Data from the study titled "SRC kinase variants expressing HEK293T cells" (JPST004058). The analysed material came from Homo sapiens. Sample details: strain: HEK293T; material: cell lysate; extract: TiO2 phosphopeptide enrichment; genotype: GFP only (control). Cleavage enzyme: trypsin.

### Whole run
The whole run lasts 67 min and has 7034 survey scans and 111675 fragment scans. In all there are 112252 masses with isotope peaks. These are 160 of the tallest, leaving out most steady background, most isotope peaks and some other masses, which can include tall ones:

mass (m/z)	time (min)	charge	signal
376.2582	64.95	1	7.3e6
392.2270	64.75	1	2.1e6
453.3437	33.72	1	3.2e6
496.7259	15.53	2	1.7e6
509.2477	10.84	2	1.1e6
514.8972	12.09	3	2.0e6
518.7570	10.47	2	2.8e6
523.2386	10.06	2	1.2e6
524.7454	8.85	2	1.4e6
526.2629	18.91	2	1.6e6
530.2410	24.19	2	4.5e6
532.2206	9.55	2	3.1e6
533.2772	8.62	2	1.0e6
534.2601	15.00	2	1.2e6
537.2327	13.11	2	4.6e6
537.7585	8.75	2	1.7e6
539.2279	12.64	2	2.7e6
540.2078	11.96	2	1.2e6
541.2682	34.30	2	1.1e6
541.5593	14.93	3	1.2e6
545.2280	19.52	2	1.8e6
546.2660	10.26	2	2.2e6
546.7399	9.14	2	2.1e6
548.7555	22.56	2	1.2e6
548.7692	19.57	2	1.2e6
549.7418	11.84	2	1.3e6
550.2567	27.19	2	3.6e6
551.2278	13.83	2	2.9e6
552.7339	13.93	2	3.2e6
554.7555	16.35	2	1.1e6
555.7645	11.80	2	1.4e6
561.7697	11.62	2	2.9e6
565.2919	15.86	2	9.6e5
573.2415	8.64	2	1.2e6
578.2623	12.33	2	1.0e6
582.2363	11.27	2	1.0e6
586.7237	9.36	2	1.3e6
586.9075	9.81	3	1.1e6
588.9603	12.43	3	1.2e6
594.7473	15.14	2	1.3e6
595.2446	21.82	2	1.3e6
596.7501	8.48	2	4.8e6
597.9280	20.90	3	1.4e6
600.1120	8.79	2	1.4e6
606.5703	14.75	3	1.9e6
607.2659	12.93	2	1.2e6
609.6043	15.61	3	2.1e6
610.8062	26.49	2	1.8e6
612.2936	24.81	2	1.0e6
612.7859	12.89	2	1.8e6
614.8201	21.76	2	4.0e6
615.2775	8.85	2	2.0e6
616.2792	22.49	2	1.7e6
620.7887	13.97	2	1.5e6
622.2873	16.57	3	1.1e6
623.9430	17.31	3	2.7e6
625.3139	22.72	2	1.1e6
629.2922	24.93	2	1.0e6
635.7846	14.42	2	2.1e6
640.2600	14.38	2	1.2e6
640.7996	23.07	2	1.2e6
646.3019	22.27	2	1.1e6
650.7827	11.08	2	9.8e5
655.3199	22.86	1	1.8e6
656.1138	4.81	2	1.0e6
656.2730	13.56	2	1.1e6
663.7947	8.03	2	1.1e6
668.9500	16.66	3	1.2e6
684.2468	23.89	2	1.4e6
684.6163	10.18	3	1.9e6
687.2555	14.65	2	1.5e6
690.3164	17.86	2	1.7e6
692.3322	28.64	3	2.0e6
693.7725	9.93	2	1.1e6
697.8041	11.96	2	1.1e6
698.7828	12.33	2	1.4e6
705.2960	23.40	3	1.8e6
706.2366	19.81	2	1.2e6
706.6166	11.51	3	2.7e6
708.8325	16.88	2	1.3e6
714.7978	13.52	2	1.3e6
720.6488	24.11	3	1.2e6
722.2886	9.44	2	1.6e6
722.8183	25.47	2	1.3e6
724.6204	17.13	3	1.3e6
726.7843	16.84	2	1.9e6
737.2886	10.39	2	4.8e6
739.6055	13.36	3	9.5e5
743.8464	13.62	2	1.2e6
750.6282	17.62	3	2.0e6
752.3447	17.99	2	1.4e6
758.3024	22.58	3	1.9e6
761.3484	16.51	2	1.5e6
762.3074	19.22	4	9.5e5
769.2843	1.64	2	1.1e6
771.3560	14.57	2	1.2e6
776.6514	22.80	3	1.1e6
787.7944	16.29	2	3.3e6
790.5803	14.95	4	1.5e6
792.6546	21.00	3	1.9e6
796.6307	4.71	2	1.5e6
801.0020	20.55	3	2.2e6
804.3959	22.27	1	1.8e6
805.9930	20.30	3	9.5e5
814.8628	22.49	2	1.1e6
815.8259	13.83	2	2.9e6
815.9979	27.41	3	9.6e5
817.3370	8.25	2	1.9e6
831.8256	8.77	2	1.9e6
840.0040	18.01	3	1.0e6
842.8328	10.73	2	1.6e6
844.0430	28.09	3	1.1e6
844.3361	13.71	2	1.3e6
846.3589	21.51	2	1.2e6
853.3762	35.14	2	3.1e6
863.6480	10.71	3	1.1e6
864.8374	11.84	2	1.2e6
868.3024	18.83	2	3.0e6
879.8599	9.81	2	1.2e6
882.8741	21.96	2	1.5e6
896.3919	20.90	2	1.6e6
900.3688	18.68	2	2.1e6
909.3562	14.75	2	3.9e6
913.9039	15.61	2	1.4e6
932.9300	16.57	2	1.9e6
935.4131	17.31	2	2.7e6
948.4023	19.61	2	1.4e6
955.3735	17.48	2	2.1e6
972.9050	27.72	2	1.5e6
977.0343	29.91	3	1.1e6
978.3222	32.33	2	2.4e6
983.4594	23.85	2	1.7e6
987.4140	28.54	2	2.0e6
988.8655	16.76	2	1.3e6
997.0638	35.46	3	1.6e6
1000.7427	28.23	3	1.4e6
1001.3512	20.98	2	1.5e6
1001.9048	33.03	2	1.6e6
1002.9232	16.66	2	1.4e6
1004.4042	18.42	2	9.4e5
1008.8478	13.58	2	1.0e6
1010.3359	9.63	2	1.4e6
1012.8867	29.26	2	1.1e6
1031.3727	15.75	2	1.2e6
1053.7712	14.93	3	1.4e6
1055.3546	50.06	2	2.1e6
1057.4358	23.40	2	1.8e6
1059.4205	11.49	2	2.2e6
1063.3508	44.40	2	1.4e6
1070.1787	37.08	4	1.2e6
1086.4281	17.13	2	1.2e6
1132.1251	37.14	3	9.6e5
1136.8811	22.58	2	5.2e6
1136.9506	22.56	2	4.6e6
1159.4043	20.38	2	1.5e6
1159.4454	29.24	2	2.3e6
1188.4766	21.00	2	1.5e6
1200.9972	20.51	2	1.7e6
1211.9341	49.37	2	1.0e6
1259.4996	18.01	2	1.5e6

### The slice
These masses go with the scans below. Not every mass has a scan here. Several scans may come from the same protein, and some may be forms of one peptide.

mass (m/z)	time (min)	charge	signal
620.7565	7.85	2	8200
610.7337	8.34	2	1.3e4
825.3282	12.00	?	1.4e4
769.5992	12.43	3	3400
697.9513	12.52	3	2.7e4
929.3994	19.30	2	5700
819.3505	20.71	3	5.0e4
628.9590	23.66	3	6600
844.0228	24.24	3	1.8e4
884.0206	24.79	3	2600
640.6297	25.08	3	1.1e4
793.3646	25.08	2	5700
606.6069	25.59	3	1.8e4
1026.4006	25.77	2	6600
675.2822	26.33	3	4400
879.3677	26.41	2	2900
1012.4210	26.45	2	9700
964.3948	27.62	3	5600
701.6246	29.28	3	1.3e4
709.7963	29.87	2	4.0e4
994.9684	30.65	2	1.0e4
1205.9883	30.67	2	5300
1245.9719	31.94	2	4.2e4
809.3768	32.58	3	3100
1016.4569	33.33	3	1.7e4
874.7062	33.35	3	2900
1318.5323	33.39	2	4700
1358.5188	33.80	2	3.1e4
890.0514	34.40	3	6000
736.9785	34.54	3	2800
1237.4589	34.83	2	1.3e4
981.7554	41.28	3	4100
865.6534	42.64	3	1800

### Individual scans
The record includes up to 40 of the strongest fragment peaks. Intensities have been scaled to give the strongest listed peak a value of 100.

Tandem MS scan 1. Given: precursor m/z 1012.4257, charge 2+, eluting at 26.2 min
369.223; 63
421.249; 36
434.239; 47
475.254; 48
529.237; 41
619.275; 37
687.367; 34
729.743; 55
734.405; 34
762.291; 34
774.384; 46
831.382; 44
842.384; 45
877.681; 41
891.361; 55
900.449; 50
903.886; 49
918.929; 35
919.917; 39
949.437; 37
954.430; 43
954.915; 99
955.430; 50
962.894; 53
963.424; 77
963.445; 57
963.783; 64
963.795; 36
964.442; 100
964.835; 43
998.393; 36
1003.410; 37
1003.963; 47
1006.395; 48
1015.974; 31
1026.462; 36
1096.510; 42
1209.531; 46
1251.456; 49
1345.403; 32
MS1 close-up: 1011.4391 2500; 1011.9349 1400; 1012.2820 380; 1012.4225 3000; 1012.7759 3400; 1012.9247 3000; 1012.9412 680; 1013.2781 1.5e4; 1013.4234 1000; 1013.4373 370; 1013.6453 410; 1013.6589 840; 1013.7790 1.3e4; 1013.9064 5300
Marked peaks:
- y3 +PPR, 369.223
- y7, 831.382
- y8 +S[Phospho], 998.393
- b7, 774.384
- b9 +HD, 1026.462
- b5-H2O, 529.237
- parent-H3PO4 2+, 963.424
- parent-H2O 2+, 1003.410
Plausible peptides: {"MITNSLNHDS[Phospho]PPST[Phospho]PPR": "70%", "MITNSLNHDS[Phospho]PPS[Phospho]TPPR": "20%"}
Source protein: Uncharacterized protein C19orf47 (C19orf47, Q8N9M1)

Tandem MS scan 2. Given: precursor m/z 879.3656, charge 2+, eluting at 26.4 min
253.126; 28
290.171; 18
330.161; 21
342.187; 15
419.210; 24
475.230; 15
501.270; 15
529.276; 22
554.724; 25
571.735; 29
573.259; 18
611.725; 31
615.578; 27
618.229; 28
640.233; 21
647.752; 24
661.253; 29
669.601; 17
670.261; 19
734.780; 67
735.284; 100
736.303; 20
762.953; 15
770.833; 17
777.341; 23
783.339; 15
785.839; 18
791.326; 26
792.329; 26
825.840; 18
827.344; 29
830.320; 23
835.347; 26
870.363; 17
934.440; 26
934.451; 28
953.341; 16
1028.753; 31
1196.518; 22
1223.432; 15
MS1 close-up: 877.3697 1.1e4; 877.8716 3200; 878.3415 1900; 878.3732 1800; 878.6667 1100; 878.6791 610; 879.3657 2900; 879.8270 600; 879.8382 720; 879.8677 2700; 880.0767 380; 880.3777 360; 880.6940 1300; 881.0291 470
Marked peaks:
- y3 +LSA, 290.171
- y4 +E, 419.210
- y9, 934.440
- b3 +ANR, 342.187
- b8, 953.341
- b12 2+, 670.261
- b13 2+ +E, 734.780
- b14 2+ +L, 791.326
- y15-NH3 2+, 835.347
- b11-NH3, 1223.432
- b11-H3PO4 2+, 571.735
- b11-H2O 2+, 611.725
- b12-H2O 2+, 661.253
- b15-H3PO4 2+, 785.839
- b15-H2O 2+, 825.840
- parent-H2O 2+, 870.363
- b13 2+ isotope, 735.284
Plausible peptides: {"ANRADS[Phospho]EEEGTVELSA": "98%"}
Source protein: Cytoplasmic dynein 1 intermediate chain 1 (DYNC1I1, O14576)

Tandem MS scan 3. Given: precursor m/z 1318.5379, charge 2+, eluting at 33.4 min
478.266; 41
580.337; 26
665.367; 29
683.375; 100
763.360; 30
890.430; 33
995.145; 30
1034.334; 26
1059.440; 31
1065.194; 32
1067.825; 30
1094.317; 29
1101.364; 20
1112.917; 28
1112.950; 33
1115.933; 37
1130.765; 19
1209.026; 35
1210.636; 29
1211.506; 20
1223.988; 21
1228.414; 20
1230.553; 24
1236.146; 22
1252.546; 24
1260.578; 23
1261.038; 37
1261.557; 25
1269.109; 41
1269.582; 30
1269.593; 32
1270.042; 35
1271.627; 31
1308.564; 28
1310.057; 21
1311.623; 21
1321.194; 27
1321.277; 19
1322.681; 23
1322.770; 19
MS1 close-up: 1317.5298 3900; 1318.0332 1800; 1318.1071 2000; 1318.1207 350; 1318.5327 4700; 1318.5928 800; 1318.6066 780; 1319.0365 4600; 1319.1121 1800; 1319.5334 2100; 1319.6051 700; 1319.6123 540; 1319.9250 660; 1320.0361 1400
Marked peaks: nothing assigned
Plausible peptides: {"ALDISLSSGEEDEGDEEDS[Phospho]TAGTTK": "25%", "ALDISLSSGEEDEGDEEDST[Phospho]AGTTK": "10%", "ALDISLSSGEEDEGDEEDSTAGTT[Phospho]K": "10%", "ALDISLSSGEEDEGDEEDSTAGT[Phospho]TK": "10%"}
Source protein: pre-rRNA 2'-O-ribose RNA methyltransferase FTSJ3 (FTSJ3, Q8IY81), if the peptide is right

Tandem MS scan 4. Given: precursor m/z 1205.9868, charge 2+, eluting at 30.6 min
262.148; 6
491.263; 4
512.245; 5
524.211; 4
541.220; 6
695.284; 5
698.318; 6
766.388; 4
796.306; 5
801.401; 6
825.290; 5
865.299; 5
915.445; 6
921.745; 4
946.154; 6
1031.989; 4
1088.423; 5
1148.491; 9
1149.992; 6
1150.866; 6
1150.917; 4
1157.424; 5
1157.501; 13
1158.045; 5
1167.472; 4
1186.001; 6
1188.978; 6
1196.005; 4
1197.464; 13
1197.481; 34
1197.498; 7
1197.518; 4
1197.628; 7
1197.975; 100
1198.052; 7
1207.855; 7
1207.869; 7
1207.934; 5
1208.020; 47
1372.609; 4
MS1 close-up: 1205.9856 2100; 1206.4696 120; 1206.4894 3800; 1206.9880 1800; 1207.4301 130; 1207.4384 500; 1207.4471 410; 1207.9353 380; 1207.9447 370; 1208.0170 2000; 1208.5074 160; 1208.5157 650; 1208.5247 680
Marked peaks:
- y2 +SR, 262.148
- y7, 801.401
- y8 +N, 915.445
- b6, 796.306
- parent-NH3 2+, 1197.481
Plausible peptides: {"QHY[Phospho]LSSEDEPDDNPDVLDSR": "35%", "QHYLS[Phospho]SEDEPDDNPDVLDSR": "10%", "QHYLSS[Phospho]EDEPDDNPDVLDSR": "10%"}
Source protein: Biorientation of chromosomes in cell division protein 1-like 1 (BOD1L1, Q8NFC6), if the peptide is right

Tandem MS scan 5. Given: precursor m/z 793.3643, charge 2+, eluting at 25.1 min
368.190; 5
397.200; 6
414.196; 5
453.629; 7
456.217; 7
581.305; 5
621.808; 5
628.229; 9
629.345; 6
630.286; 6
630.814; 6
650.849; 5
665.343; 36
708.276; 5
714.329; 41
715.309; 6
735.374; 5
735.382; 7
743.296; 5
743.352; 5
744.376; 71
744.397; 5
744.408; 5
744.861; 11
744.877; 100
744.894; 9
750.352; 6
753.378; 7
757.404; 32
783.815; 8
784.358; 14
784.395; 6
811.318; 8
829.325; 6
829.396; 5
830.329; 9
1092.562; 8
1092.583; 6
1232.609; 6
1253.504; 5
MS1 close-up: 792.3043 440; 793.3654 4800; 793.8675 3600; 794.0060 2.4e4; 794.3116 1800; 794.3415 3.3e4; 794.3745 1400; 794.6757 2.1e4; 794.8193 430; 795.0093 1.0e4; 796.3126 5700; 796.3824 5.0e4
Marked peaks:
- y7, 757.404
- y10 +PTH, 1092.562
- y11 2+ +S[Phospho], 630.286
- y13 2+ +PA, 714.329
- b8, 829.325
- y13-H3PO4 2+, 665.343
- b8-H2O, 811.318
- parent-H3PO4 2+, 744.376
- parent-H2O 2+, 784.358
Plausible peptides: {"SAPAS[Phospho]PTHPGLMSPR": "80%", "SAPASPT[Phospho]HPGLMSPR": "10%"}
Source protein: Forkhead box protein K1 (FOXK1, P85037)

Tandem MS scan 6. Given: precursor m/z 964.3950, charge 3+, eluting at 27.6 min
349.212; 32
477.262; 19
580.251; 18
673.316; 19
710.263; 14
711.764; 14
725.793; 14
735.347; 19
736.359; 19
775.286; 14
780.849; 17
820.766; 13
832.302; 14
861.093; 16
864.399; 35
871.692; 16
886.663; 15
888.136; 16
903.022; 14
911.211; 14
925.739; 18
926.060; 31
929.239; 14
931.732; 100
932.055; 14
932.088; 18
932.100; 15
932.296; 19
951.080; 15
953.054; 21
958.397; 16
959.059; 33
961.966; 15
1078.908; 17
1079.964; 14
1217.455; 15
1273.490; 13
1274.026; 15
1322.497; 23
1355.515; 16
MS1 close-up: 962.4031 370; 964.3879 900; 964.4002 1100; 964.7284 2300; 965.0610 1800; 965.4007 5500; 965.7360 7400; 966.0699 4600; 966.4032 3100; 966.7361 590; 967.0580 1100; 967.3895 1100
Marked peaks:
- y3 +TTK, 349.212
- y4 +Q, 477.262
- y6 +EE, 735.347
- y7 +E, 864.399
- y10 +S[Phospho]DA, 1217.455
- y12 2+ +SD, 710.263
- y14 2+ +DE, 832.302
- y23 3+, 903.022
- b19 2+, 1078.908
- b23 2+, 1322.497
- y13-H3PO4 2+, 725.793
- parent-H3PO4 3+, 931.732
- parent-H2O 3+, 958.397
Plausible peptides: {"ALFKPPEDSQDDESDS[Phospho]DAEEEQTTK": "75%", "ALFKPPEDSQDDES[Phospho]DSDAEEEQTTK": "10%"}
Source protein: THO complex subunit 5 (THOC5, Q13769)

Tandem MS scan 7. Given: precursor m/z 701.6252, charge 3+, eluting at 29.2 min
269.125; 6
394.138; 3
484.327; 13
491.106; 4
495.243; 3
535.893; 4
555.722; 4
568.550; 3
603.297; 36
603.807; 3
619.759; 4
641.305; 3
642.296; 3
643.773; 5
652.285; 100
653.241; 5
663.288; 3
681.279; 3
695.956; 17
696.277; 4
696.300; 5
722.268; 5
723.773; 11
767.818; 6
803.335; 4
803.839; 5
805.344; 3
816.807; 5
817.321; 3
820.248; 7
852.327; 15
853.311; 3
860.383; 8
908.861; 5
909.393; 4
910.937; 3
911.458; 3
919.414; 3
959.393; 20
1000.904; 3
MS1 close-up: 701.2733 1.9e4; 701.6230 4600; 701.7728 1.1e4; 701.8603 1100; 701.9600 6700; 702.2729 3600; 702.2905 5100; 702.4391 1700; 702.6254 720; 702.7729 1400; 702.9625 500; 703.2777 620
Marked peaks:
- y12 2+, 723.773
- y13 2+ +W, 816.807
- y14 2+ +A, 852.327
- y15 2+ +L, 908.861
- y16 2+ +T, 959.393
- y3-NH3, 394.138
- y13-H3PO4 2+, 767.818
- y14-H3PO4 2+, 803.335
- b3-H2O, 269.125
- parent-NH3 3+, 695.956
- y14-H3PO4 2+ isotope, 803.839
Plausible peptides: {"NATLAWDSSHSS[Phospho]IQNS[Phospho]PK": "25%", "NATLAWDS[Phospho]SHSSIQNS[Phospho]PK": "20%", "NATLAWDSS[Phospho]HSSIQNS[Phospho]PK": "20%", "NATLAWDSSHS[Phospho]SIQNS[Phospho]PK": "20%"}
Source protein: ATP-binding cassette sub-family C member 5 (ABCC5, O15440), if the peptide is right

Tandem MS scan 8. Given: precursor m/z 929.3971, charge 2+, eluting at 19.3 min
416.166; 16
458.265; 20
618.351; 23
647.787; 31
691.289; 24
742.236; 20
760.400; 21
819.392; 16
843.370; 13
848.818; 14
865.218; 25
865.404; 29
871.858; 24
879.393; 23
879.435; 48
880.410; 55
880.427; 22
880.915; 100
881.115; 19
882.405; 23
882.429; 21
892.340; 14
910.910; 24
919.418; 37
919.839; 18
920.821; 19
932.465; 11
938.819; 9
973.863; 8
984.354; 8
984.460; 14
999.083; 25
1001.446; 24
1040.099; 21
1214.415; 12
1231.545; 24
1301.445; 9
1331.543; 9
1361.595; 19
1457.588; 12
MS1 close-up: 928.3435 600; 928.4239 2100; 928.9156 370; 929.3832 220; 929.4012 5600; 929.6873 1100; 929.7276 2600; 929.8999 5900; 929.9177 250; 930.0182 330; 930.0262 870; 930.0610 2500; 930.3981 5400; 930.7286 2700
Marked peaks:
- y8, 984.354
- y10 +DD, 1214.415
- y11 +S, 1301.445
- b4, 458.265
- b13, 1457.588
- parent-H3PO4 2+, 880.410
- parent-H3PO4 2+ isotope, 880.915
Plausible peptides: {"RSLTVSDDAES[Phospho]SEPER": "50%", "RSLTVSDDAESS[Phospho]EPER": "35%"}
Source protein: Biorientation of chromosomes in cell division protein 1-like 1 (BOD1L1, Q8NFC6)

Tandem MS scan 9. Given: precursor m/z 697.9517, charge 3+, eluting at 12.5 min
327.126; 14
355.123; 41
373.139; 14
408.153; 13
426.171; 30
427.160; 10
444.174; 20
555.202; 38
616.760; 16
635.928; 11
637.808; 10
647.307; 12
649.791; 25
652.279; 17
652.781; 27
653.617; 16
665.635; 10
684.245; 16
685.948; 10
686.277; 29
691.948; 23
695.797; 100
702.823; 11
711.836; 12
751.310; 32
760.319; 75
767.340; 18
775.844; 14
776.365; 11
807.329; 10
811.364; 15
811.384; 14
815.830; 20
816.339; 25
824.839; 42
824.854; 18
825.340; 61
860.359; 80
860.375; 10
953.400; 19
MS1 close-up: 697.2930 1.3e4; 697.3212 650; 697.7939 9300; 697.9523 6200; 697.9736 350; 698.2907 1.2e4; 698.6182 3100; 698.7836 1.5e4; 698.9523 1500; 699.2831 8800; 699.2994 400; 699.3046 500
Marked peaks:
- y10 2+, 616.760
- y11 2+ +A, 652.279
- y12 2+ +S, 695.797
- y13 2+ +E, 760.319
- y14 2+ +E, 824.839
- y15 2+ +A, 860.359
- y17 2+ +GE, 953.400
- y17 3+, 635.928
- b4, 373.139
- b5 +A, 444.174
- y13-H2O 2+, 751.310
- y14-H3PO4 2+, 775.844
- y14-H2O 2+, 815.830
- y15-H3PO4 2+, 811.364
- b4-H2O, 355.123
- b6-H2O, 555.202
- b7-H2O, 684.245
- parent-H2O 3+, 691.948
- y14-H2O 2+ isotope, 816.339
- y14 2+ isotope, 825.340
Plausible peptides: {"EGGEAEESATDTTS[Phospho]ETNKR": "30%", "EGGEAEESATDTTSET[Phospho]NKR": "20%", "EGGEAEESATDT[Phospho]TSETNKR": "15%", "EGGEAEESATDTT[Phospho]SETNKR": "15%"}
Source protein: Phosphoprotein associated with glycosphingolipid-enriched microdomains 1 (PAG1, Q9NWQ8), if the peptide is right

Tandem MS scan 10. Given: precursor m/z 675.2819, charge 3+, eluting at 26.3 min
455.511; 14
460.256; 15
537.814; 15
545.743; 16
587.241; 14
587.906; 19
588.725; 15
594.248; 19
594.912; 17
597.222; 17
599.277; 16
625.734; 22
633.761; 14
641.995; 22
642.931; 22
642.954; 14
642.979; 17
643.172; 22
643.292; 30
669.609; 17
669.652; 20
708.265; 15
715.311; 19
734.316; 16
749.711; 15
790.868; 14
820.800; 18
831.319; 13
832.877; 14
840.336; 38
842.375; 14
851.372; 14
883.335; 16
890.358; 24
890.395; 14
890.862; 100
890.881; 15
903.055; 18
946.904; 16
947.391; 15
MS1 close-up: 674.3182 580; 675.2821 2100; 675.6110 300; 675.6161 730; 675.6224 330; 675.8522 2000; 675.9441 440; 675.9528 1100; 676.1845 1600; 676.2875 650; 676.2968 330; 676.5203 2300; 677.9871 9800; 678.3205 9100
Marked peaks:
- y6, 734.316
- y10 2+, 625.734
- y15 2+, 890.358
- y16 2+ +I, 946.904
- y11-H3PO4 2+, 633.761
- y14-NH3 2+, 831.319
- b10-NH3 2+, 588.725
- parent-NH3 3+, 669.609
Plausible peptides: {"MITNSLNHDS[Phospho]PPST[Phospho]PPR": "70%", "MITNSLNHDS[Phospho]PPS[Phospho]TPPR": "15%"}
Source protein: Uncharacterized protein C19orf47 (C19orf47, Q8N9M1)

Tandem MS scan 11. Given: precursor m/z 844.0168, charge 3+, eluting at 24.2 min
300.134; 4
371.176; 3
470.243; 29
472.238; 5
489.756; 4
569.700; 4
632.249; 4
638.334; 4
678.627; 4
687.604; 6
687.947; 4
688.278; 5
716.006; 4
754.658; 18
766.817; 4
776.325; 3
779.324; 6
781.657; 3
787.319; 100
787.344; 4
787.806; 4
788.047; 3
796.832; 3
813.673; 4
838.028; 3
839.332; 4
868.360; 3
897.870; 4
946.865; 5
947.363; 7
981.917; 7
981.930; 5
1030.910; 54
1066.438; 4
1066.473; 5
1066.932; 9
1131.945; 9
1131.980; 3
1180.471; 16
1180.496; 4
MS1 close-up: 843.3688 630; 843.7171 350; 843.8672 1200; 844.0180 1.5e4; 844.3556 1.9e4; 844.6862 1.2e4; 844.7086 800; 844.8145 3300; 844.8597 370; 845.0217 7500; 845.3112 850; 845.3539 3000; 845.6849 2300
Marked peaks:
- y14 2+, 779.324
- y17 2+ +PAS[Phospho], 946.865
- y19 2+ +PA, 1030.910
- y20 2+ +A, 1066.438
- y21 2+ +M, 1131.945
- y22 2+ +P, 1180.471
- y22 3+, 787.319
- b5, 470.243
- b7 +PA, 638.334
- y17-H3PO4 2+, 897.870
- y19-H3PO4 2+, 981.917
- parent-H2O 3+, 838.028
- internal MAPA, 371.176
- y17 2+ isotope, 947.363
- y20 2+ isotope, 1066.932
Plausible peptides: {"AVPMAPAPAS[Phospho]PGSSNDSSARS[Phospho]QER": "25%", "AVPMAPAPAS[Phospho]PGSSNDSS[Phospho]ARSQER": "15%", "AVPMAPAPAS[Phospho]PGSSNDS[Phospho]SARSQER": "15%", "AVPMAPAPAS[Phospho]PGSS[Phospho]NDSSARSQER": "15%"}
Source protein: Microtubule-associated protein 1S (MAP1S, Q66K74), if the peptide is right

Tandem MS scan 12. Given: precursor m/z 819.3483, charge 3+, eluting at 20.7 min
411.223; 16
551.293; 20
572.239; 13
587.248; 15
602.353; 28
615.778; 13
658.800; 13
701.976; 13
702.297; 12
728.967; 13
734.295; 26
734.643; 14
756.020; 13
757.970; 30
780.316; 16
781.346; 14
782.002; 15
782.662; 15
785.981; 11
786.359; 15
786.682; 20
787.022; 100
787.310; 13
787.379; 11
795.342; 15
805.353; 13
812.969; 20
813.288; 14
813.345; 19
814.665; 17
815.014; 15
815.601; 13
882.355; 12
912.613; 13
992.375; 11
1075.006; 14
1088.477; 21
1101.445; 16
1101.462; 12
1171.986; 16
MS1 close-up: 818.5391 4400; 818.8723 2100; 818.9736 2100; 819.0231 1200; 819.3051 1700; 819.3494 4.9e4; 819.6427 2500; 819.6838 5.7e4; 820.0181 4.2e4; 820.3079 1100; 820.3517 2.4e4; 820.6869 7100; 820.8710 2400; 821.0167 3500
Marked peaks:
- y5, 602.353
- y18 3+, 734.295
- y19 3+ +A, 757.970
- y20 2+ +A, 1171.986
- b17 2+, 992.375
- y15-H3PO4 2+, 882.355
- b11-H3PO4 2+, 551.293
- parent-H3PO4 3+, 786.682
- parent-H2O 3+, 813.345
Plausible peptides: {"IAAPELHKGDS[Phospho]DS[Phospho]EEDEPTKK": "85%"}
Source protein: Proline-rich protein PRCC (PRCC, Q92733)

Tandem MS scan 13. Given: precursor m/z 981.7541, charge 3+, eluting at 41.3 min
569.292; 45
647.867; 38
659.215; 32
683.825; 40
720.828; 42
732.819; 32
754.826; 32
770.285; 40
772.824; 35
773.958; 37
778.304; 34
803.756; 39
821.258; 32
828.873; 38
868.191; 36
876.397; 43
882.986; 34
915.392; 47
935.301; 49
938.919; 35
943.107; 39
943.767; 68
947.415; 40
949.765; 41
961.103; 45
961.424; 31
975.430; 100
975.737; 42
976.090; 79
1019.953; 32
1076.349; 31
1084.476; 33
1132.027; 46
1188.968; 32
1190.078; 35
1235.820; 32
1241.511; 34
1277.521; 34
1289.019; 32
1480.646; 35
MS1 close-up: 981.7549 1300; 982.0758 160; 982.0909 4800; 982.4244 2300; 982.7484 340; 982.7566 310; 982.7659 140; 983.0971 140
Marked peaks:
- y13 2+, 732.819
- y17 2+, 975.430
- y13-H3PO4 2+, 683.825
- parent-H2O 3+, 975.737
- parent-NH3 3+, 976.090
Plausible peptides: {"AEETSS[Phospho]PVIGELWS[Phospho]PDQTAEASHVSR": "25%", "AEETS[Phospho]SPVIGELWS[Phospho]PDQTAEASHVSR": "10%", "AEETSS[Phospho]PVIGELWSPDQTAEAS[Phospho]HVSR": "5%"}
Source protein: Ankyrin repeat and LEM domain-containing protein 2 (ANKLE2, Q86XL3), if the peptide is right

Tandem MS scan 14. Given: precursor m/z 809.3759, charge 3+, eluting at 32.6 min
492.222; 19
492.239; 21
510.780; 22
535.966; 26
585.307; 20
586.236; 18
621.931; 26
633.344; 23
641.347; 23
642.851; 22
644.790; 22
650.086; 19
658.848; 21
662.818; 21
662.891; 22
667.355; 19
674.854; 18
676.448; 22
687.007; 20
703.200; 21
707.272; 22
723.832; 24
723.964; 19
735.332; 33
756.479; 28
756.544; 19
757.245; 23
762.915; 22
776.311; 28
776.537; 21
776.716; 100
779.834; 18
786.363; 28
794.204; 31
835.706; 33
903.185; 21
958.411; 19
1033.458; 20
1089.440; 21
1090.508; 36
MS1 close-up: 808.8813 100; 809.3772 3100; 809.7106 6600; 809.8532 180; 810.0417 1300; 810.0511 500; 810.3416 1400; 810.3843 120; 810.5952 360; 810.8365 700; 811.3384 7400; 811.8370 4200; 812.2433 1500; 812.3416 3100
Marked peaks: nothing assigned
Plausible peptides: none found

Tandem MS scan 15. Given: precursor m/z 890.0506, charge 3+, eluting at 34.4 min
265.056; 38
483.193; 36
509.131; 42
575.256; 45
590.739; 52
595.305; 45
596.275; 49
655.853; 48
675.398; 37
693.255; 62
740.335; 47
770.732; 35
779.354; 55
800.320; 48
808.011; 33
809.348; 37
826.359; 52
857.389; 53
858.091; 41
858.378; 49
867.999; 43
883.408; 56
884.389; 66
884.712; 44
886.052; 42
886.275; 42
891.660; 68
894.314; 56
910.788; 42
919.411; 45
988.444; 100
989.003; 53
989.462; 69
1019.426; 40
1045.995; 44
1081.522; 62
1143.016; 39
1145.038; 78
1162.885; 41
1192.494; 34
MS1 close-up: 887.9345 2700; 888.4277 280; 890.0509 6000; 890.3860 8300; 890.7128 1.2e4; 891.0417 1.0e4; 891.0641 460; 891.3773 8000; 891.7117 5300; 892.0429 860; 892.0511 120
Marked peaks:
- y16 2+, 826.359
- y20 2+, 988.444
- y23 2+ +EAL, 1145.038
- b2 +S[Phospho]P, 265.056
- b4 +DE, 509.131
- b6 +AL, 693.255
- parent-H3PO4 3+, 857.389
- parent-NH3 3+, 884.389
Plausible peptides: {"S[Phospho]PDEALPGGLSGC[Carbamidomethyl]SSGSGHSPYALER": "60%"}
Source protein: Protein PRRC2B (PRRC2B, Q5JSZ5), if the peptide is right

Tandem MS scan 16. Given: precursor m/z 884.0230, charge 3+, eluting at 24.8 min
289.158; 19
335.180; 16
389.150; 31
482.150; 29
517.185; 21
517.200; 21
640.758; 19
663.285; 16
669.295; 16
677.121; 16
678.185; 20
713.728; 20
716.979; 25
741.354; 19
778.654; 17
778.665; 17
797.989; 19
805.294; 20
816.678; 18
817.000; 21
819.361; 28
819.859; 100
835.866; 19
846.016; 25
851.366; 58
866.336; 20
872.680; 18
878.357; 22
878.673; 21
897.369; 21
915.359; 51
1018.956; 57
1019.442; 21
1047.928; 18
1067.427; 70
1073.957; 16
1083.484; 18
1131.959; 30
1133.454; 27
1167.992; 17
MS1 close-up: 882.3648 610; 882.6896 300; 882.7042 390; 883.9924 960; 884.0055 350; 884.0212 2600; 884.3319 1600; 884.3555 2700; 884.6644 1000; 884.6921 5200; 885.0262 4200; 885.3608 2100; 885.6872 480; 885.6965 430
Marked peaks:
- y2 +NR, 289.158
- y13 2+, 819.361
- y17 2+, 1067.427
- y18 2+ +E, 1131.959
- b5, 517.185
- b9-H3PO4, 915.359
- parent-H3PO4 3+, 851.366
- parent-NH3 3+, 878.357
Plausible peptides: {"DSGQESES[Phospho]IPEYTAEEEREDNR": "45%", "DSGQES[Phospho]ESIPEYTAEEEREDNR": "10%"}
Source protein: Protein prune homolog 2 (PRUNE2, Q8WUY3), if the peptide is right

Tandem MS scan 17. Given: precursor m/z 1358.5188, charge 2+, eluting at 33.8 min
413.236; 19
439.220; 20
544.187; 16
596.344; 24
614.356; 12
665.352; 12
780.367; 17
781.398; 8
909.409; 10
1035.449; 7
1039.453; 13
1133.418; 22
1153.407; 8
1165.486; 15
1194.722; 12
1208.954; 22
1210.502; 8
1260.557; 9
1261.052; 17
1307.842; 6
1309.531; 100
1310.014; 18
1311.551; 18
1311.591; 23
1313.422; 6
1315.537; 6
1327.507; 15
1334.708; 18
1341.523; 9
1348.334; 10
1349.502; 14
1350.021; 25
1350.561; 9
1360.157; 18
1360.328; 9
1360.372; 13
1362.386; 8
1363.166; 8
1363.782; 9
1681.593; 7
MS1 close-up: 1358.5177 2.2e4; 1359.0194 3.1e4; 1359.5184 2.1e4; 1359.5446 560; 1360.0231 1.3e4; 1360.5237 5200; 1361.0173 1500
Marked peaks:
- y7, 665.352
- y9 +ED, 909.409
- y12 +GDE, 1210.502
- y22 2+, 1208.954
- b4, 413.236
- b7 +S[Phospho]LS, 780.367
- b10 +S[Phospho]GE, 1133.418
- b10-H3PO4, 1035.449
- parent-H3PO4 2+, 1309.531
- parent-H2O 2+, 1349.502
- parent-NH3 2+, 1350.021
Plausible peptides: {"ALDIS[Phospho]LSS[Phospho]GEEDEGDEEDSTAGTTK": "35%", "ALDIS[Phospho]LS[Phospho]SGEEDEGDEEDSTAGTTK": "30%", "ALDISLS[Phospho]S[Phospho]GEEDEGDEEDSTAGTTK": "25%"}
Source protein: pre-rRNA 2'-O-ribose RNA methyltransferase FTSJ3 (FTSJ3, Q8IY81)

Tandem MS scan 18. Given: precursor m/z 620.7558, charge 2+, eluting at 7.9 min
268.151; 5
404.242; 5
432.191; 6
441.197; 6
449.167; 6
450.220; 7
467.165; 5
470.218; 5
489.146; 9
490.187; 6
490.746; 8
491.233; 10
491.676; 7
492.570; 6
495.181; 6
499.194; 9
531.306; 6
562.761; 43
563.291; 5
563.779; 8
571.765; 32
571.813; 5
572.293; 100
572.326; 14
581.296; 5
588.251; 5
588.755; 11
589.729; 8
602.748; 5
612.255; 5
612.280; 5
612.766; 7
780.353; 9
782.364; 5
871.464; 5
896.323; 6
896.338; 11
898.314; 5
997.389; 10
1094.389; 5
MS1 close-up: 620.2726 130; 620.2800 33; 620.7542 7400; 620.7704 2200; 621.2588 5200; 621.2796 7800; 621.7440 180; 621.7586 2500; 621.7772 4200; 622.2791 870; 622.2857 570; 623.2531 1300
Marked peaks:
- y7, 896.338
- y8 +T, 997.389
- y8 2+, 499.194
- b10, 1094.389
- y8-H2O 2+, 490.187
- b6-H2O, 588.251
- parent-H3PO4 2+, 571.765
- parent-CH4SO 2+, 588.755
Plausible peptides: {"SGVTNM[Oxidation]SS[Phospho]PHK": "70%", "SGVTNM[Oxidation]S[Phospho]SPHK": "15%"}
Source protein: TBC1 domain family member 13 (TBC1D13, Q9NVG8)

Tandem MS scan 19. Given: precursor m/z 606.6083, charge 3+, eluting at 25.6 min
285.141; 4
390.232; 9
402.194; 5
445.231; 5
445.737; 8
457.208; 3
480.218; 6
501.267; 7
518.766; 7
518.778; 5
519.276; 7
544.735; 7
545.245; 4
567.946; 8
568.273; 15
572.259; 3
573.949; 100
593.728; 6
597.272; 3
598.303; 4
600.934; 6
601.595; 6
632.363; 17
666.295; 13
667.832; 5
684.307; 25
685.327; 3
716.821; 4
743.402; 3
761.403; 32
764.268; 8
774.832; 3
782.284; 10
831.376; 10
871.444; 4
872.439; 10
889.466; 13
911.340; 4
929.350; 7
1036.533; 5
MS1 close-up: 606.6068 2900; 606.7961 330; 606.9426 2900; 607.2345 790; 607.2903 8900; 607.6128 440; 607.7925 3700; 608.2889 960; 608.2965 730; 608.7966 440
Marked peaks:
- y3 +DKK, 390.232
- y4 +E, 519.276
- y5 +L, 632.363
- y6 +E, 761.403
- y7 +Q, 889.466
- y7 2+, 445.231
- y8 +F, 1036.533
- y8 2+, 518.766
- y12 2+, 716.821
- b4, 457.208
- b7 +S[Phospho]AS, 782.284
- b8 +F, 929.350
- b10 2+ +QE, 593.728
- y4-H2O, 501.267
- y6-H2O, 743.402
- y7-H2O, 871.444
- y7-NH3, 872.439
- y12-H3PO4 2+, 667.832
- b6-H3PO4, 597.272
- b7-H3PO4, 684.307
- b7-H2O, 764.268
- b8-H3PO4, 831.376
- b8-H2O, 911.340
- b9-H3PO4 2+, 480.218
- b10-H3PO4 2+, 544.735
- parent-H3PO4 3+, 573.949
- parent-NH3 3+, 600.934
Plausible peptides: {"N[Deamidated]RNAS[Phospho]ASFQELEDKK": "65%", "NRN[Deamidated]AS[Phospho]ASFQELEDKK": "25%"}
Source protein: DnaJ homolog subfamily C member 2 (DNAJC2, Q99543)

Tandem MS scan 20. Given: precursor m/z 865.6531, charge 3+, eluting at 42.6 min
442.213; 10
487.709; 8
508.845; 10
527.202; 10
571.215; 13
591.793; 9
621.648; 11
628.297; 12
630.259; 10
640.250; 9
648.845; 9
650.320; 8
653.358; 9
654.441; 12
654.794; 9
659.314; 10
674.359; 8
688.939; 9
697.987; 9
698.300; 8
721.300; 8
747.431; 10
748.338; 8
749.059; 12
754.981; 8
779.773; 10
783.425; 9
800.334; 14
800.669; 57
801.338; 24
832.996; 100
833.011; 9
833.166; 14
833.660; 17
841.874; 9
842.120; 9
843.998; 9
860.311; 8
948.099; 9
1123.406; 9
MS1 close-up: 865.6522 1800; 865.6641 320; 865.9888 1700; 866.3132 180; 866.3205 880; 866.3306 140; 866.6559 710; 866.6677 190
Marked peaks:
- y7 2+, 487.709
- y8 2+ +S[Phospho], 571.215
- y8-H2O, 1123.406
- y10-H3PO4 2+, 628.297
- parent-H3PO4 3+, 832.996
Plausible peptides: {"S[Phospho]AS[Phospho]PHDVDLC[Carbamidomethyl]LVS[Phospho]PC[Carbamidomethyl]EFEHR": "50%"}
Source protein: Microtubule-associated protein 1S (MAP1S, Q66K74), if the peptide is right

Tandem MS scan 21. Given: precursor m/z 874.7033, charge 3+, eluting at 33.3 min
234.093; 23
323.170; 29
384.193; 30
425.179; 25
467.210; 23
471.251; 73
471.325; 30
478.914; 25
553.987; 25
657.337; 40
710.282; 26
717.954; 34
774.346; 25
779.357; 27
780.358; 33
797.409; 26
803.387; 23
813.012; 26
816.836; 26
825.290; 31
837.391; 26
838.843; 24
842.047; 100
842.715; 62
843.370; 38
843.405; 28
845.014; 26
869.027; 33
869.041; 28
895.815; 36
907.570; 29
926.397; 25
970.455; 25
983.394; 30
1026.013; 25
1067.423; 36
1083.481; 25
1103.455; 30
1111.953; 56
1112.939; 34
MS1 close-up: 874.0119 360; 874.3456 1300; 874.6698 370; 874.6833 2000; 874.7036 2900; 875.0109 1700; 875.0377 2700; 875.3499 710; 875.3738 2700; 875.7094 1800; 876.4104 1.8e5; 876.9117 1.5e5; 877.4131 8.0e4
Marked peaks: nothing assigned
Plausible peptides: not identified

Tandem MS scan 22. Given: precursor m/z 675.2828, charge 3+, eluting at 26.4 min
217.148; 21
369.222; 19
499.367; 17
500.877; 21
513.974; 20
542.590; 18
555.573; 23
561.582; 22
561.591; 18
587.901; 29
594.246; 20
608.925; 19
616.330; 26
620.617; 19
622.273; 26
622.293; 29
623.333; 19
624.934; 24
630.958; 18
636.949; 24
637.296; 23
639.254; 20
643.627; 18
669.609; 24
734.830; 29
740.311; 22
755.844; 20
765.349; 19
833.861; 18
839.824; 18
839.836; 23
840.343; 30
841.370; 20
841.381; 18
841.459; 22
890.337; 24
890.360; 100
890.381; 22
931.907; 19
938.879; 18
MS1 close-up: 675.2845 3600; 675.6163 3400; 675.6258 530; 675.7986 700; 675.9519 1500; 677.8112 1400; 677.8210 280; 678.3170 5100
Marked peaks:
- y3 +PPR, 369.222
- y14 2+, 839.836
- y15 2+ +T, 890.360
- y15-H3PO4 2+, 841.370
- parent-NH3 3+, 669.609
- y14 2+ isotope, 840.343
Plausible peptides: {"MITNSLNHDS[Phospho]PPST[Phospho]PPR": "35%", "MITNSLNHDS[Phospho]PPS[Phospho]TPPR": "15%"}
Source protein: Uncharacterized protein C19orf47 (C19orf47, Q8N9M1), if the peptide is right

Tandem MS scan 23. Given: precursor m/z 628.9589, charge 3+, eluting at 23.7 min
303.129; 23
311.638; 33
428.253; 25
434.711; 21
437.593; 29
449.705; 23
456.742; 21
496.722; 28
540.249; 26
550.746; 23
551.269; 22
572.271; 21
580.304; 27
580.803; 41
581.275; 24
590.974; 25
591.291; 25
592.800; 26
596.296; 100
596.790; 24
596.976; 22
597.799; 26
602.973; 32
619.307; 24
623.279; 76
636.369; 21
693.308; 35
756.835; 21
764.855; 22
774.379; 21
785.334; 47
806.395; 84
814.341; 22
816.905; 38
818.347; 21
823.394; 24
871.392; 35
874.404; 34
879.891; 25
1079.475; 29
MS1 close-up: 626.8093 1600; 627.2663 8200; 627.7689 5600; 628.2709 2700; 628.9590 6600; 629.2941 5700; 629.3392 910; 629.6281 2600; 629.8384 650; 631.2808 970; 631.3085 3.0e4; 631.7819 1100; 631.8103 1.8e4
Marked peaks:
- y8 2+, 496.722
- y9 +S, 1079.475
- y9 2+, 540.249
- y10 2+ +L, 596.790
- y15 2+, 874.404
- b5 2+, 311.638
- b6 +A, 693.308
- b7 +L, 806.395
- y4-H2O, 428.253
- b5-NH3 2+, 303.129
- parent-H3PO4 3+, 596.296
- parent-NH3 3+, 623.279
Plausible peptides: {"HNNQQALSHS[Phospho]IEEGLK": "60%", "HNNQQALS[Phospho]HSIEEGLK": "30%"}
Source protein: E3 ubiquitin-protein ligase RING2 (RNF2, Q99496)

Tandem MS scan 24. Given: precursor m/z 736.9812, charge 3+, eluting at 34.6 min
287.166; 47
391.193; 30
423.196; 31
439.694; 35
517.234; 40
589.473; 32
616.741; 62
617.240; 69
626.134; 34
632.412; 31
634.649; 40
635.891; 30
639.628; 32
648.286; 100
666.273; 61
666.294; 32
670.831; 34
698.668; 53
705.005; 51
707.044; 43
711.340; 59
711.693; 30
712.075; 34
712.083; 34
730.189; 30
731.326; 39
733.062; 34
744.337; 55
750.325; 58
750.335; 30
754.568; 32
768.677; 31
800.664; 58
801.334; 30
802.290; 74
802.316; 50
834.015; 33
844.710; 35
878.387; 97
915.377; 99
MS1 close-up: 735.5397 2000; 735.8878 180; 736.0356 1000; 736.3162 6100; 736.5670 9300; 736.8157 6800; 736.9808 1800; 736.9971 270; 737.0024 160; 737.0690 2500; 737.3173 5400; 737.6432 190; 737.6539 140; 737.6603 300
Marked peaks:
- y3 +DTR, 391.193
- y6 +EET, 750.325
- y7 +Q, 878.387
- y7 2+, 439.694
- b6, 802.290
- b7 +I, 915.377
- b10 2+ +MEG, 616.741
- b11 2+ +V, 666.273
- b10 2+ isotope, 617.240
Plausible peptides: {"RTS[Phospho]T[Phospho]PVIMEGVQEETDTR": "60%", "RT[Phospho]ST[Phospho]PVIMEGVQEETDTR": "20%", "RT[Phospho]S[Phospho]TPVIMEGVQEETDTR": "10%"}
Source protein: Biorientation of chromosomes in cell division protein 1-like 1 (BOD1L1, Q8NFC6)

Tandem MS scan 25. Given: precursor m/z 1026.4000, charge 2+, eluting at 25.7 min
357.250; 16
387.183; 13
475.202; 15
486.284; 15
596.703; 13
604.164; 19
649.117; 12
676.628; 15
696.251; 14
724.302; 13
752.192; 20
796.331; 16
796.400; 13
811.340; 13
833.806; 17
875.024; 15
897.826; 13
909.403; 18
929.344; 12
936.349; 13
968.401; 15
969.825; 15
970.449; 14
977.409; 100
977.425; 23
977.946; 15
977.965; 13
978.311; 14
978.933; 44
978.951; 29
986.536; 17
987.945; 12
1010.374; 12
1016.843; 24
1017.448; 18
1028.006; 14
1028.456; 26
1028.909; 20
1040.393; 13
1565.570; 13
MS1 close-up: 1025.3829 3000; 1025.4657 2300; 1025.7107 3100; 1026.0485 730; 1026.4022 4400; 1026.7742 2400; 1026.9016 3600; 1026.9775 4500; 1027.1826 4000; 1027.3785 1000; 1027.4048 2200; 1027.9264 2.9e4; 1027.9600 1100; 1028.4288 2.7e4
Marked peaks:
- y3 +LPK, 357.250
- y4 +E, 486.284
- y14 2+, 897.826
- b4, 387.183
- parent-H3PO4 2+, 977.409
Plausible peptides: {"VASETHS[Phospho]EGS[Phospho]EYEELPK": "35%", "VASET[Phospho]HSEGS[Phospho]EYEELPK": "15%", "VASET[Phospho]HS[Phospho]EGSEYEELPK": "10%", "VASETHS[Phospho]EGSEY[Phospho]EELPK": "10%"}
Source protein: Protein PRRC2B (PRRC2B, Q5JSZ5), if the peptide is right

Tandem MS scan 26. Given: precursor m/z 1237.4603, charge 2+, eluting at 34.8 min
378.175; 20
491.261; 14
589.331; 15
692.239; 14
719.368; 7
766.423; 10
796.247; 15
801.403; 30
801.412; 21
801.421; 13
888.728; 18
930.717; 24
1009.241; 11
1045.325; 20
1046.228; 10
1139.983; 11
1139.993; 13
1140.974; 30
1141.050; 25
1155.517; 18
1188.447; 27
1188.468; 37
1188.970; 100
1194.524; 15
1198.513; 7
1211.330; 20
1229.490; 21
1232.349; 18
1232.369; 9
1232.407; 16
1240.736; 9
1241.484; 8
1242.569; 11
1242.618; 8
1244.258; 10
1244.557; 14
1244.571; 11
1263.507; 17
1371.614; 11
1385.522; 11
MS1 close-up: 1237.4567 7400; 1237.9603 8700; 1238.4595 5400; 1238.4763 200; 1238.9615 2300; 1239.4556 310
Marked peaks:
- y5, 589.331
- y7 +PD, 801.412
- y11, 1242.569
- y12 +E, 1371.614
- b5, 692.239
- b9, 1232.349
- parent-H3PO4 2+, 1188.468
- parent-H3PO4 2+ isotope, 1188.970
Plausible peptides: {"[Gln->pyro-Glu]-QHY[Phospho]LSS[Phospho]EDEPDDNPDVLDSR": "45%", "[Gln->pyro-Glu]-QHYLS[Phospho]S[Phospho]EDEPDDNPDVLDSR": "30%", "[Gln->pyro-Glu]-QHY[Phospho]LS[Phospho]SEDEPDDNPDVLDSR": "15%"}
Source protein: Biorientation of chromosomes in cell division protein 1-like 1 (BOD1L1, Q8NFC6)

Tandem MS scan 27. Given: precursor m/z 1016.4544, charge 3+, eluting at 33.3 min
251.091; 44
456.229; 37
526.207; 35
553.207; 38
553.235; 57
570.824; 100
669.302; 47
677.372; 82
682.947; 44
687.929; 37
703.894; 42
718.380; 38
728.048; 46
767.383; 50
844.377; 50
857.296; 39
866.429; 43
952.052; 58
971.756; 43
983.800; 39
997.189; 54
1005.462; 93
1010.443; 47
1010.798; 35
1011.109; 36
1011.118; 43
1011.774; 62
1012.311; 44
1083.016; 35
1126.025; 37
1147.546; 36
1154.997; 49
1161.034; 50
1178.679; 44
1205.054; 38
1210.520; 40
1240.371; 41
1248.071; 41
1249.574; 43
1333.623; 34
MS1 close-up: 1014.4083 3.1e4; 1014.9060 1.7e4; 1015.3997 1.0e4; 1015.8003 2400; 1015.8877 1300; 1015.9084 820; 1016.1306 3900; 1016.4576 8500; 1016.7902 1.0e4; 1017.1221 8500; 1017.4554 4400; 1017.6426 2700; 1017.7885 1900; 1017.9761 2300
Marked peaks:
- y10 2+, 570.824
- y13 2+ +T[Phospho]PD, 767.383
- y15 2+ +PT, 866.429
- y22 2+, 1161.034
- y24 2+ +SS, 1248.071
- b5, 553.207
- y13-H3PO4 2+, 718.380
- b10-H3PO4, 844.377
- parent-H3PO4 3+, 983.800
- parent-H2O 3+, 1010.443
Plausible peptides: {"T[Phospho]NSGISSASGGSTEPTT[Phospho]PDSERPAQALLR": "35%", "TNS[Phospho]GISSASGGSTEPTT[Phospho]PDSERPAQALLR": "10%"}
Source protein: Ral GTPase-activating protein subunit beta (RALGAPB, Q86X10), if the peptide is right

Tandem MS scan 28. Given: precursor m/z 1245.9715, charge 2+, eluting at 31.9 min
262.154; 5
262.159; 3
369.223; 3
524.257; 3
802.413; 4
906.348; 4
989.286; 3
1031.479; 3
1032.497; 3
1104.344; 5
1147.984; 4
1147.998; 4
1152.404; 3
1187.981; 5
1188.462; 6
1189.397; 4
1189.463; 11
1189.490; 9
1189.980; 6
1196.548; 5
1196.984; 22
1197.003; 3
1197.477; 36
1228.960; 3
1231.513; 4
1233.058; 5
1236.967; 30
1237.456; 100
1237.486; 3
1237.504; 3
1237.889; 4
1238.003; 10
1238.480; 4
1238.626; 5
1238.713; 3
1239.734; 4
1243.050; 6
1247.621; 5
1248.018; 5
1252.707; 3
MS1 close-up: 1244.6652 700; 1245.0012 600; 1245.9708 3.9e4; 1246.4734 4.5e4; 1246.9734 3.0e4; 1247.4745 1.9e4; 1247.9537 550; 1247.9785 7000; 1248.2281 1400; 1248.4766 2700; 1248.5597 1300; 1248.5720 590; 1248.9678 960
Marked peaks:
- b4-H2O, 524.257
- b9-NH3, 1152.404
- parent-H3PO4 2+, 1196.984
- parent-H2O 2+, 1236.967
- parent-NH3 2+, 1237.456
- parent-H3PO4 2+ isotope, 1197.477
Plausible peptides: {"QHYLS[Phospho]SEDEPDDNPDVLDS[Phospho]R": "20%", "QHY[Phospho]LSSEDEPDDNPDVLDS[Phospho]R": "15%", "QHYLSS[Phospho]EDEPDDNPDVLDS[Phospho]R": "10%", "QHYLS[Phospho]S[Phospho]EDEPDDNPDVLDSR": "10%"}
Source protein: Biorientation of chromosomes in cell division protein 1-like 1 (BOD1L1, Q8NFC6), if the peptide is right

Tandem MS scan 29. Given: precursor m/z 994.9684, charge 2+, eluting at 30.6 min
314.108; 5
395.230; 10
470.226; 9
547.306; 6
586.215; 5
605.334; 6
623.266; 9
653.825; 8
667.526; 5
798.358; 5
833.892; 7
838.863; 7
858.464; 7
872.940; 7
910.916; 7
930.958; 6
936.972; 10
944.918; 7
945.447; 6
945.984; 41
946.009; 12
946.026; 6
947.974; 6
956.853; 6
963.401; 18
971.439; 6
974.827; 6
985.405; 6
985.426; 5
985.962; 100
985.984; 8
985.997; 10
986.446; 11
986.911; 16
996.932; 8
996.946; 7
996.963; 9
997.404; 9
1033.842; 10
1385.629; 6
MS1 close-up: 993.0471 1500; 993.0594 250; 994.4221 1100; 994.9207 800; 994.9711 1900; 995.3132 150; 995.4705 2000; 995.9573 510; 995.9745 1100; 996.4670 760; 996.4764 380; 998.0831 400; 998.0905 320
Marked peaks:
- y2 +S[Phospho]K, 314.108
- b6-H2O, 605.334
- b17-H3PO4 2+, 872.940
- parent-H3PO4 2+, 945.984
- parent-H2O 2+, 985.962
- parent-NH3 2+, 986.446
Plausible peptides: {"EPVVTPQDLEGPGRAES[Phospho]K": "55%", "EPVVT[Phospho]PQDLEGPGRAESK": "5%"}
Source protein: Microtubule-associated protein 1S (MAP1S, Q66K74), if the peptide is right

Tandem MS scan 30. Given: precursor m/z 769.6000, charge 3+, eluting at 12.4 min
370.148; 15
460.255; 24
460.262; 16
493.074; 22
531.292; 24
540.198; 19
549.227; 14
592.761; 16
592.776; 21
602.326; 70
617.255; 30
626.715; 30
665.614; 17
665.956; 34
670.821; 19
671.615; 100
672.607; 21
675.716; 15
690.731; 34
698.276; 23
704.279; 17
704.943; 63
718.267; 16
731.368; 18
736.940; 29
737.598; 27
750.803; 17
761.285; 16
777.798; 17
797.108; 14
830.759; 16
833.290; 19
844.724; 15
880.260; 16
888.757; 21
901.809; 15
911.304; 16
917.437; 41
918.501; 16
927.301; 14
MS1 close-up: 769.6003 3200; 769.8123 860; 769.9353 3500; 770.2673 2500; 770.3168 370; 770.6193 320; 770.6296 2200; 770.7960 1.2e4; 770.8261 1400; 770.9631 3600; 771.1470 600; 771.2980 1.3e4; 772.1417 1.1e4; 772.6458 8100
Marked peaks:
- y6, 460.255
- y7 +A, 531.292
- y8 +A, 602.326
- y9 +E, 731.368
- y11 +GE, 917.437
- y14 2+ +S[Phospho]S[Phospho]E, 690.731
- b5, 617.255
- b7 +T[Phospho]E, 927.301
- b14 2+, 888.757
- b13-NH3 2+, 844.724
- parent-H3PO4 3+, 736.940
Plausible peptides: {"SDREET[Phospho]ES[Phospho]S[Phospho]EGEEAAAGGGAK": "60%", "S[Phospho]DREETES[Phospho]S[Phospho]EGEEAAAGGGAK": "15%", "S[Phospho]DREET[Phospho]ES[Phospho]SEGEEAAAGGGAK": "5%"}
Source protein: Ceramide synthase 2 (CERS2, Q96G23)

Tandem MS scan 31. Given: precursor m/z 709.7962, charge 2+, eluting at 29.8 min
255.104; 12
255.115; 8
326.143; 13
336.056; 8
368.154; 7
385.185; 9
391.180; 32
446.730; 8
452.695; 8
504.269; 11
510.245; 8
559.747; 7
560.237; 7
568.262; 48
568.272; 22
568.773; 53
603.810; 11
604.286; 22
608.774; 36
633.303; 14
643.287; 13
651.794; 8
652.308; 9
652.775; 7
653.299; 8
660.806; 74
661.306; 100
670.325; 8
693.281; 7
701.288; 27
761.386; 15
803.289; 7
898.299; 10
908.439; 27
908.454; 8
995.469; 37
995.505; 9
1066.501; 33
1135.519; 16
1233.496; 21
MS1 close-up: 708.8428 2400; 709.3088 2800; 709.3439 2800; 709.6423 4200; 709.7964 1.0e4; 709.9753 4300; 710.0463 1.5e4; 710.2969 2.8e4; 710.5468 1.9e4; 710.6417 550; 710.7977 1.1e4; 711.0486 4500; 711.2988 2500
Marked peaks:
- y3 +EDK, 391.180
- y4 +L, 504.269
- y5 +E, 633.303
- y7 +FQ, 908.439
- y8 +S, 995.469
- y9 +A, 1066.501
- y10 +S[Phospho], 1233.496
- y11 2+ +A, 652.775
- y10-H3PO4, 1135.519
- y10-H3PO4 2+, 568.262
- b3-H3PO4, 255.104
- b3-NH3, 336.056
- b4-H3PO4, 326.143
- b6-H3PO4, 560.237
- b8-NH3, 898.299
- parent-H3PO4 2+, 660.806
- parent-NH3 2+, 701.288
- parent-H3PO4 2+ isotope, 661.306
Plausible peptides: {"NAS[Phospho]ASFQELEDK": "99%"}
Source protein: DnaJ homolog subfamily C member 2 (DNAJC2, Q99543)

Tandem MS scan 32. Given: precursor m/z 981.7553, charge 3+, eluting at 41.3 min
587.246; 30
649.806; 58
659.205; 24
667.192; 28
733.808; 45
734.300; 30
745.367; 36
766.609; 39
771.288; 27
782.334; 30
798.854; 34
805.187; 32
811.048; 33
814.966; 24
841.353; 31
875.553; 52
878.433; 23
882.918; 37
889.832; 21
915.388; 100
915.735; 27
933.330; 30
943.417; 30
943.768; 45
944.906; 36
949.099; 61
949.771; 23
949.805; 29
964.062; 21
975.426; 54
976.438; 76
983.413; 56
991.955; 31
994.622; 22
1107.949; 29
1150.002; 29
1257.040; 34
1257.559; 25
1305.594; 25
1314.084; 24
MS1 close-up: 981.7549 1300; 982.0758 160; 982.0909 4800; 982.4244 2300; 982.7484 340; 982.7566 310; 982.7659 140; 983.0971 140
Marked peaks:
- y17 2+, 975.426
- y22 2+, 1257.040
- b6-H2O, 667.192
- parent-H3PO4 3+, 949.099
Plausible peptides: {"AEETSS[Phospho]PVIGELWS[Phospho]PDQTAEASHVSR": "25%", "AEETS[Phospho]SPVIGELWS[Phospho]PDQTAEASHVSR": "5%", "AEETSS[Phospho]PVIGELWSPDQTAEAS[Phospho]HVSR": "5%"}
Source protein: Ankyrin repeat and LEM domain-containing protein 2 (ANKLE2, Q86XL3), if the peptide is right

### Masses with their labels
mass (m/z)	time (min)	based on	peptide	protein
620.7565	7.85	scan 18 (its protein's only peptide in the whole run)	SGVTNM[Oxidation]SS[Phospho]PHK (site uncertain)	TBC1D13 (rests on one peptide)
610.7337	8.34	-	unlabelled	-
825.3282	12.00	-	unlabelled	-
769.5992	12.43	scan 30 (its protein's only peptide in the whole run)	SDREET[Phospho]ES[Phospho]S[Phospho]EGEEAAAGGGAK (site uncertain)	CERS2 (rests on one peptide)
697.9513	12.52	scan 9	EGGEAEESATDTTS[Phospho]ETNKR (only a guess)	PAG1, if the peptide is right
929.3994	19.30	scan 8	RSLTVSDDAES[Phospho]SEPER (site uncertain)	BOD1L1
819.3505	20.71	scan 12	IAAPELHKGDS[Phospho]DS[Phospho]EEDEPTKK	PRCC
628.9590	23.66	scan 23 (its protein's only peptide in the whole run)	HNNQQALSHS[Phospho]IEEGLK (site uncertain)	RNF2 (rests on one peptide)
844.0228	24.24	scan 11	AVPMAPAPAS[Phospho]PGSSNDSSARS[Phospho]QER (only a guess)	MAP1S, if the peptide is right
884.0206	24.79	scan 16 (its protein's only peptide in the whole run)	DSGQESES[Phospho]IPEYTAEEEREDNR (only a guess)	PRUNE2, if the peptide is right (rests on one peptide)
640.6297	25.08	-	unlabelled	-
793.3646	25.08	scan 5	SAPAS[Phospho]PTHPGLMSPR (site uncertain)	FOXK1
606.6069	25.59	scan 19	N[Deamidated]RNAS[Phospho]ASFQELEDKK (uncertain)	DNAJC2
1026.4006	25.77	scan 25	VASETHS[Phospho]EGS[Phospho]EYEELPK (only a guess)	PRRC2B, if the peptide is right
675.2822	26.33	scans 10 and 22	MITNSLNHDS[Phospho]PPST[Phospho]PPR (site uncertain)	C19orf47
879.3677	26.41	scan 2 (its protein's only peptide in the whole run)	ANRADS[Phospho]EEEGTVELSA	DYNC1I1 (rests on one peptide)
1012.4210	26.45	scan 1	MITNSLNHDS[Phospho]PPST[Phospho]PPR (site uncertain)	C19orf47
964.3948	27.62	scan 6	ALFKPPEDSQDDESDS[Phospho]DAEEEQTTK (site uncertain)	THOC5
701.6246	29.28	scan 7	NATLAWDSSHSS[Phospho]IQNS[Phospho]PK (only a guess)	ABCC5, if the peptide is right
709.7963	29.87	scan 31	NAS[Phospho]ASFQELEDK	DNAJC2
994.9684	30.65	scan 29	EPVVTPQDLEGPGRAES[Phospho]K (uncertain)	MAP1S, if the peptide is right
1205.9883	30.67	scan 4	QHY[Phospho]LSSEDEPDDNPDVLDSR (only a guess)	BOD1L1, if the peptide is right
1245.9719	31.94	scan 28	QHYLS[Phospho]SEDEPDDNPDVLDS[Phospho]R (only a guess)	BOD1L1, if the peptide is right
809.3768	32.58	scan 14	unlabelled	-
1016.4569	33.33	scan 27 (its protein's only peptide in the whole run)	T[Phospho]NSGISSASGGSTEPTT[Phospho]PDSERPAQALLR (only a guess)	RALGAPB, if the peptide is right (rests on one peptide)
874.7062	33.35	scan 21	unlabelled	-
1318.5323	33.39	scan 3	ALDISLSSGEEDEGDEEDS[Phospho]TAGTTK (only a guess)	FTSJ3, if the peptide is right
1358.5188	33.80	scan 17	ALDIS[Phospho]LSS[Phospho]GEEDEGDEEDSTAGTTK (site uncertain)	FTSJ3
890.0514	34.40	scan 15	S[Phospho]PDEALPGGLSGC[Carbamidomethyl]SSGSGHSPYALER (uncertain)	PRRC2B, if the peptide is right
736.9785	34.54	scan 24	RTS[Phospho]T[Phospho]PVIMEGVQEETDTR (site uncertain)	BOD1L1
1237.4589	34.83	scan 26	[Gln->pyro-Glu]-QHY[Phospho]LSS[Phospho]EDEPDDNPDVLDSR (site uncertain)	BOD1L1
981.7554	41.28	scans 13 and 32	AEETSS[Phospho]PVIGELWS[Phospho]PDQTAEASHVSR (only a guess)	ANKLE2, if the peptide is right
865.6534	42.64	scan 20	S[Phospho]AS[Phospho]PHDVDLC[Carbamidomethyl]LVS[Phospho]PC[Carbamidomethyl]EFEHR (only a guess)	MAP1S, if the peptide is right

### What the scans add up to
- Scans 8, 24 and 26: 3 peptides of Biorientation of chromosomes in cell division protein 1-like 1 (BOD1L1, Q8NFC6). These scans cover residues 657-674, 2775-2794 and 2953-2968 of its 3051 residues. Scans 4 and 28 may belong here too.
- Scans 19 and 31: 2 peptides of DnaJ homolog subfamily C member 2 (DNAJC2, Q99543). These scans cover residues 43-57 of its 621 residues.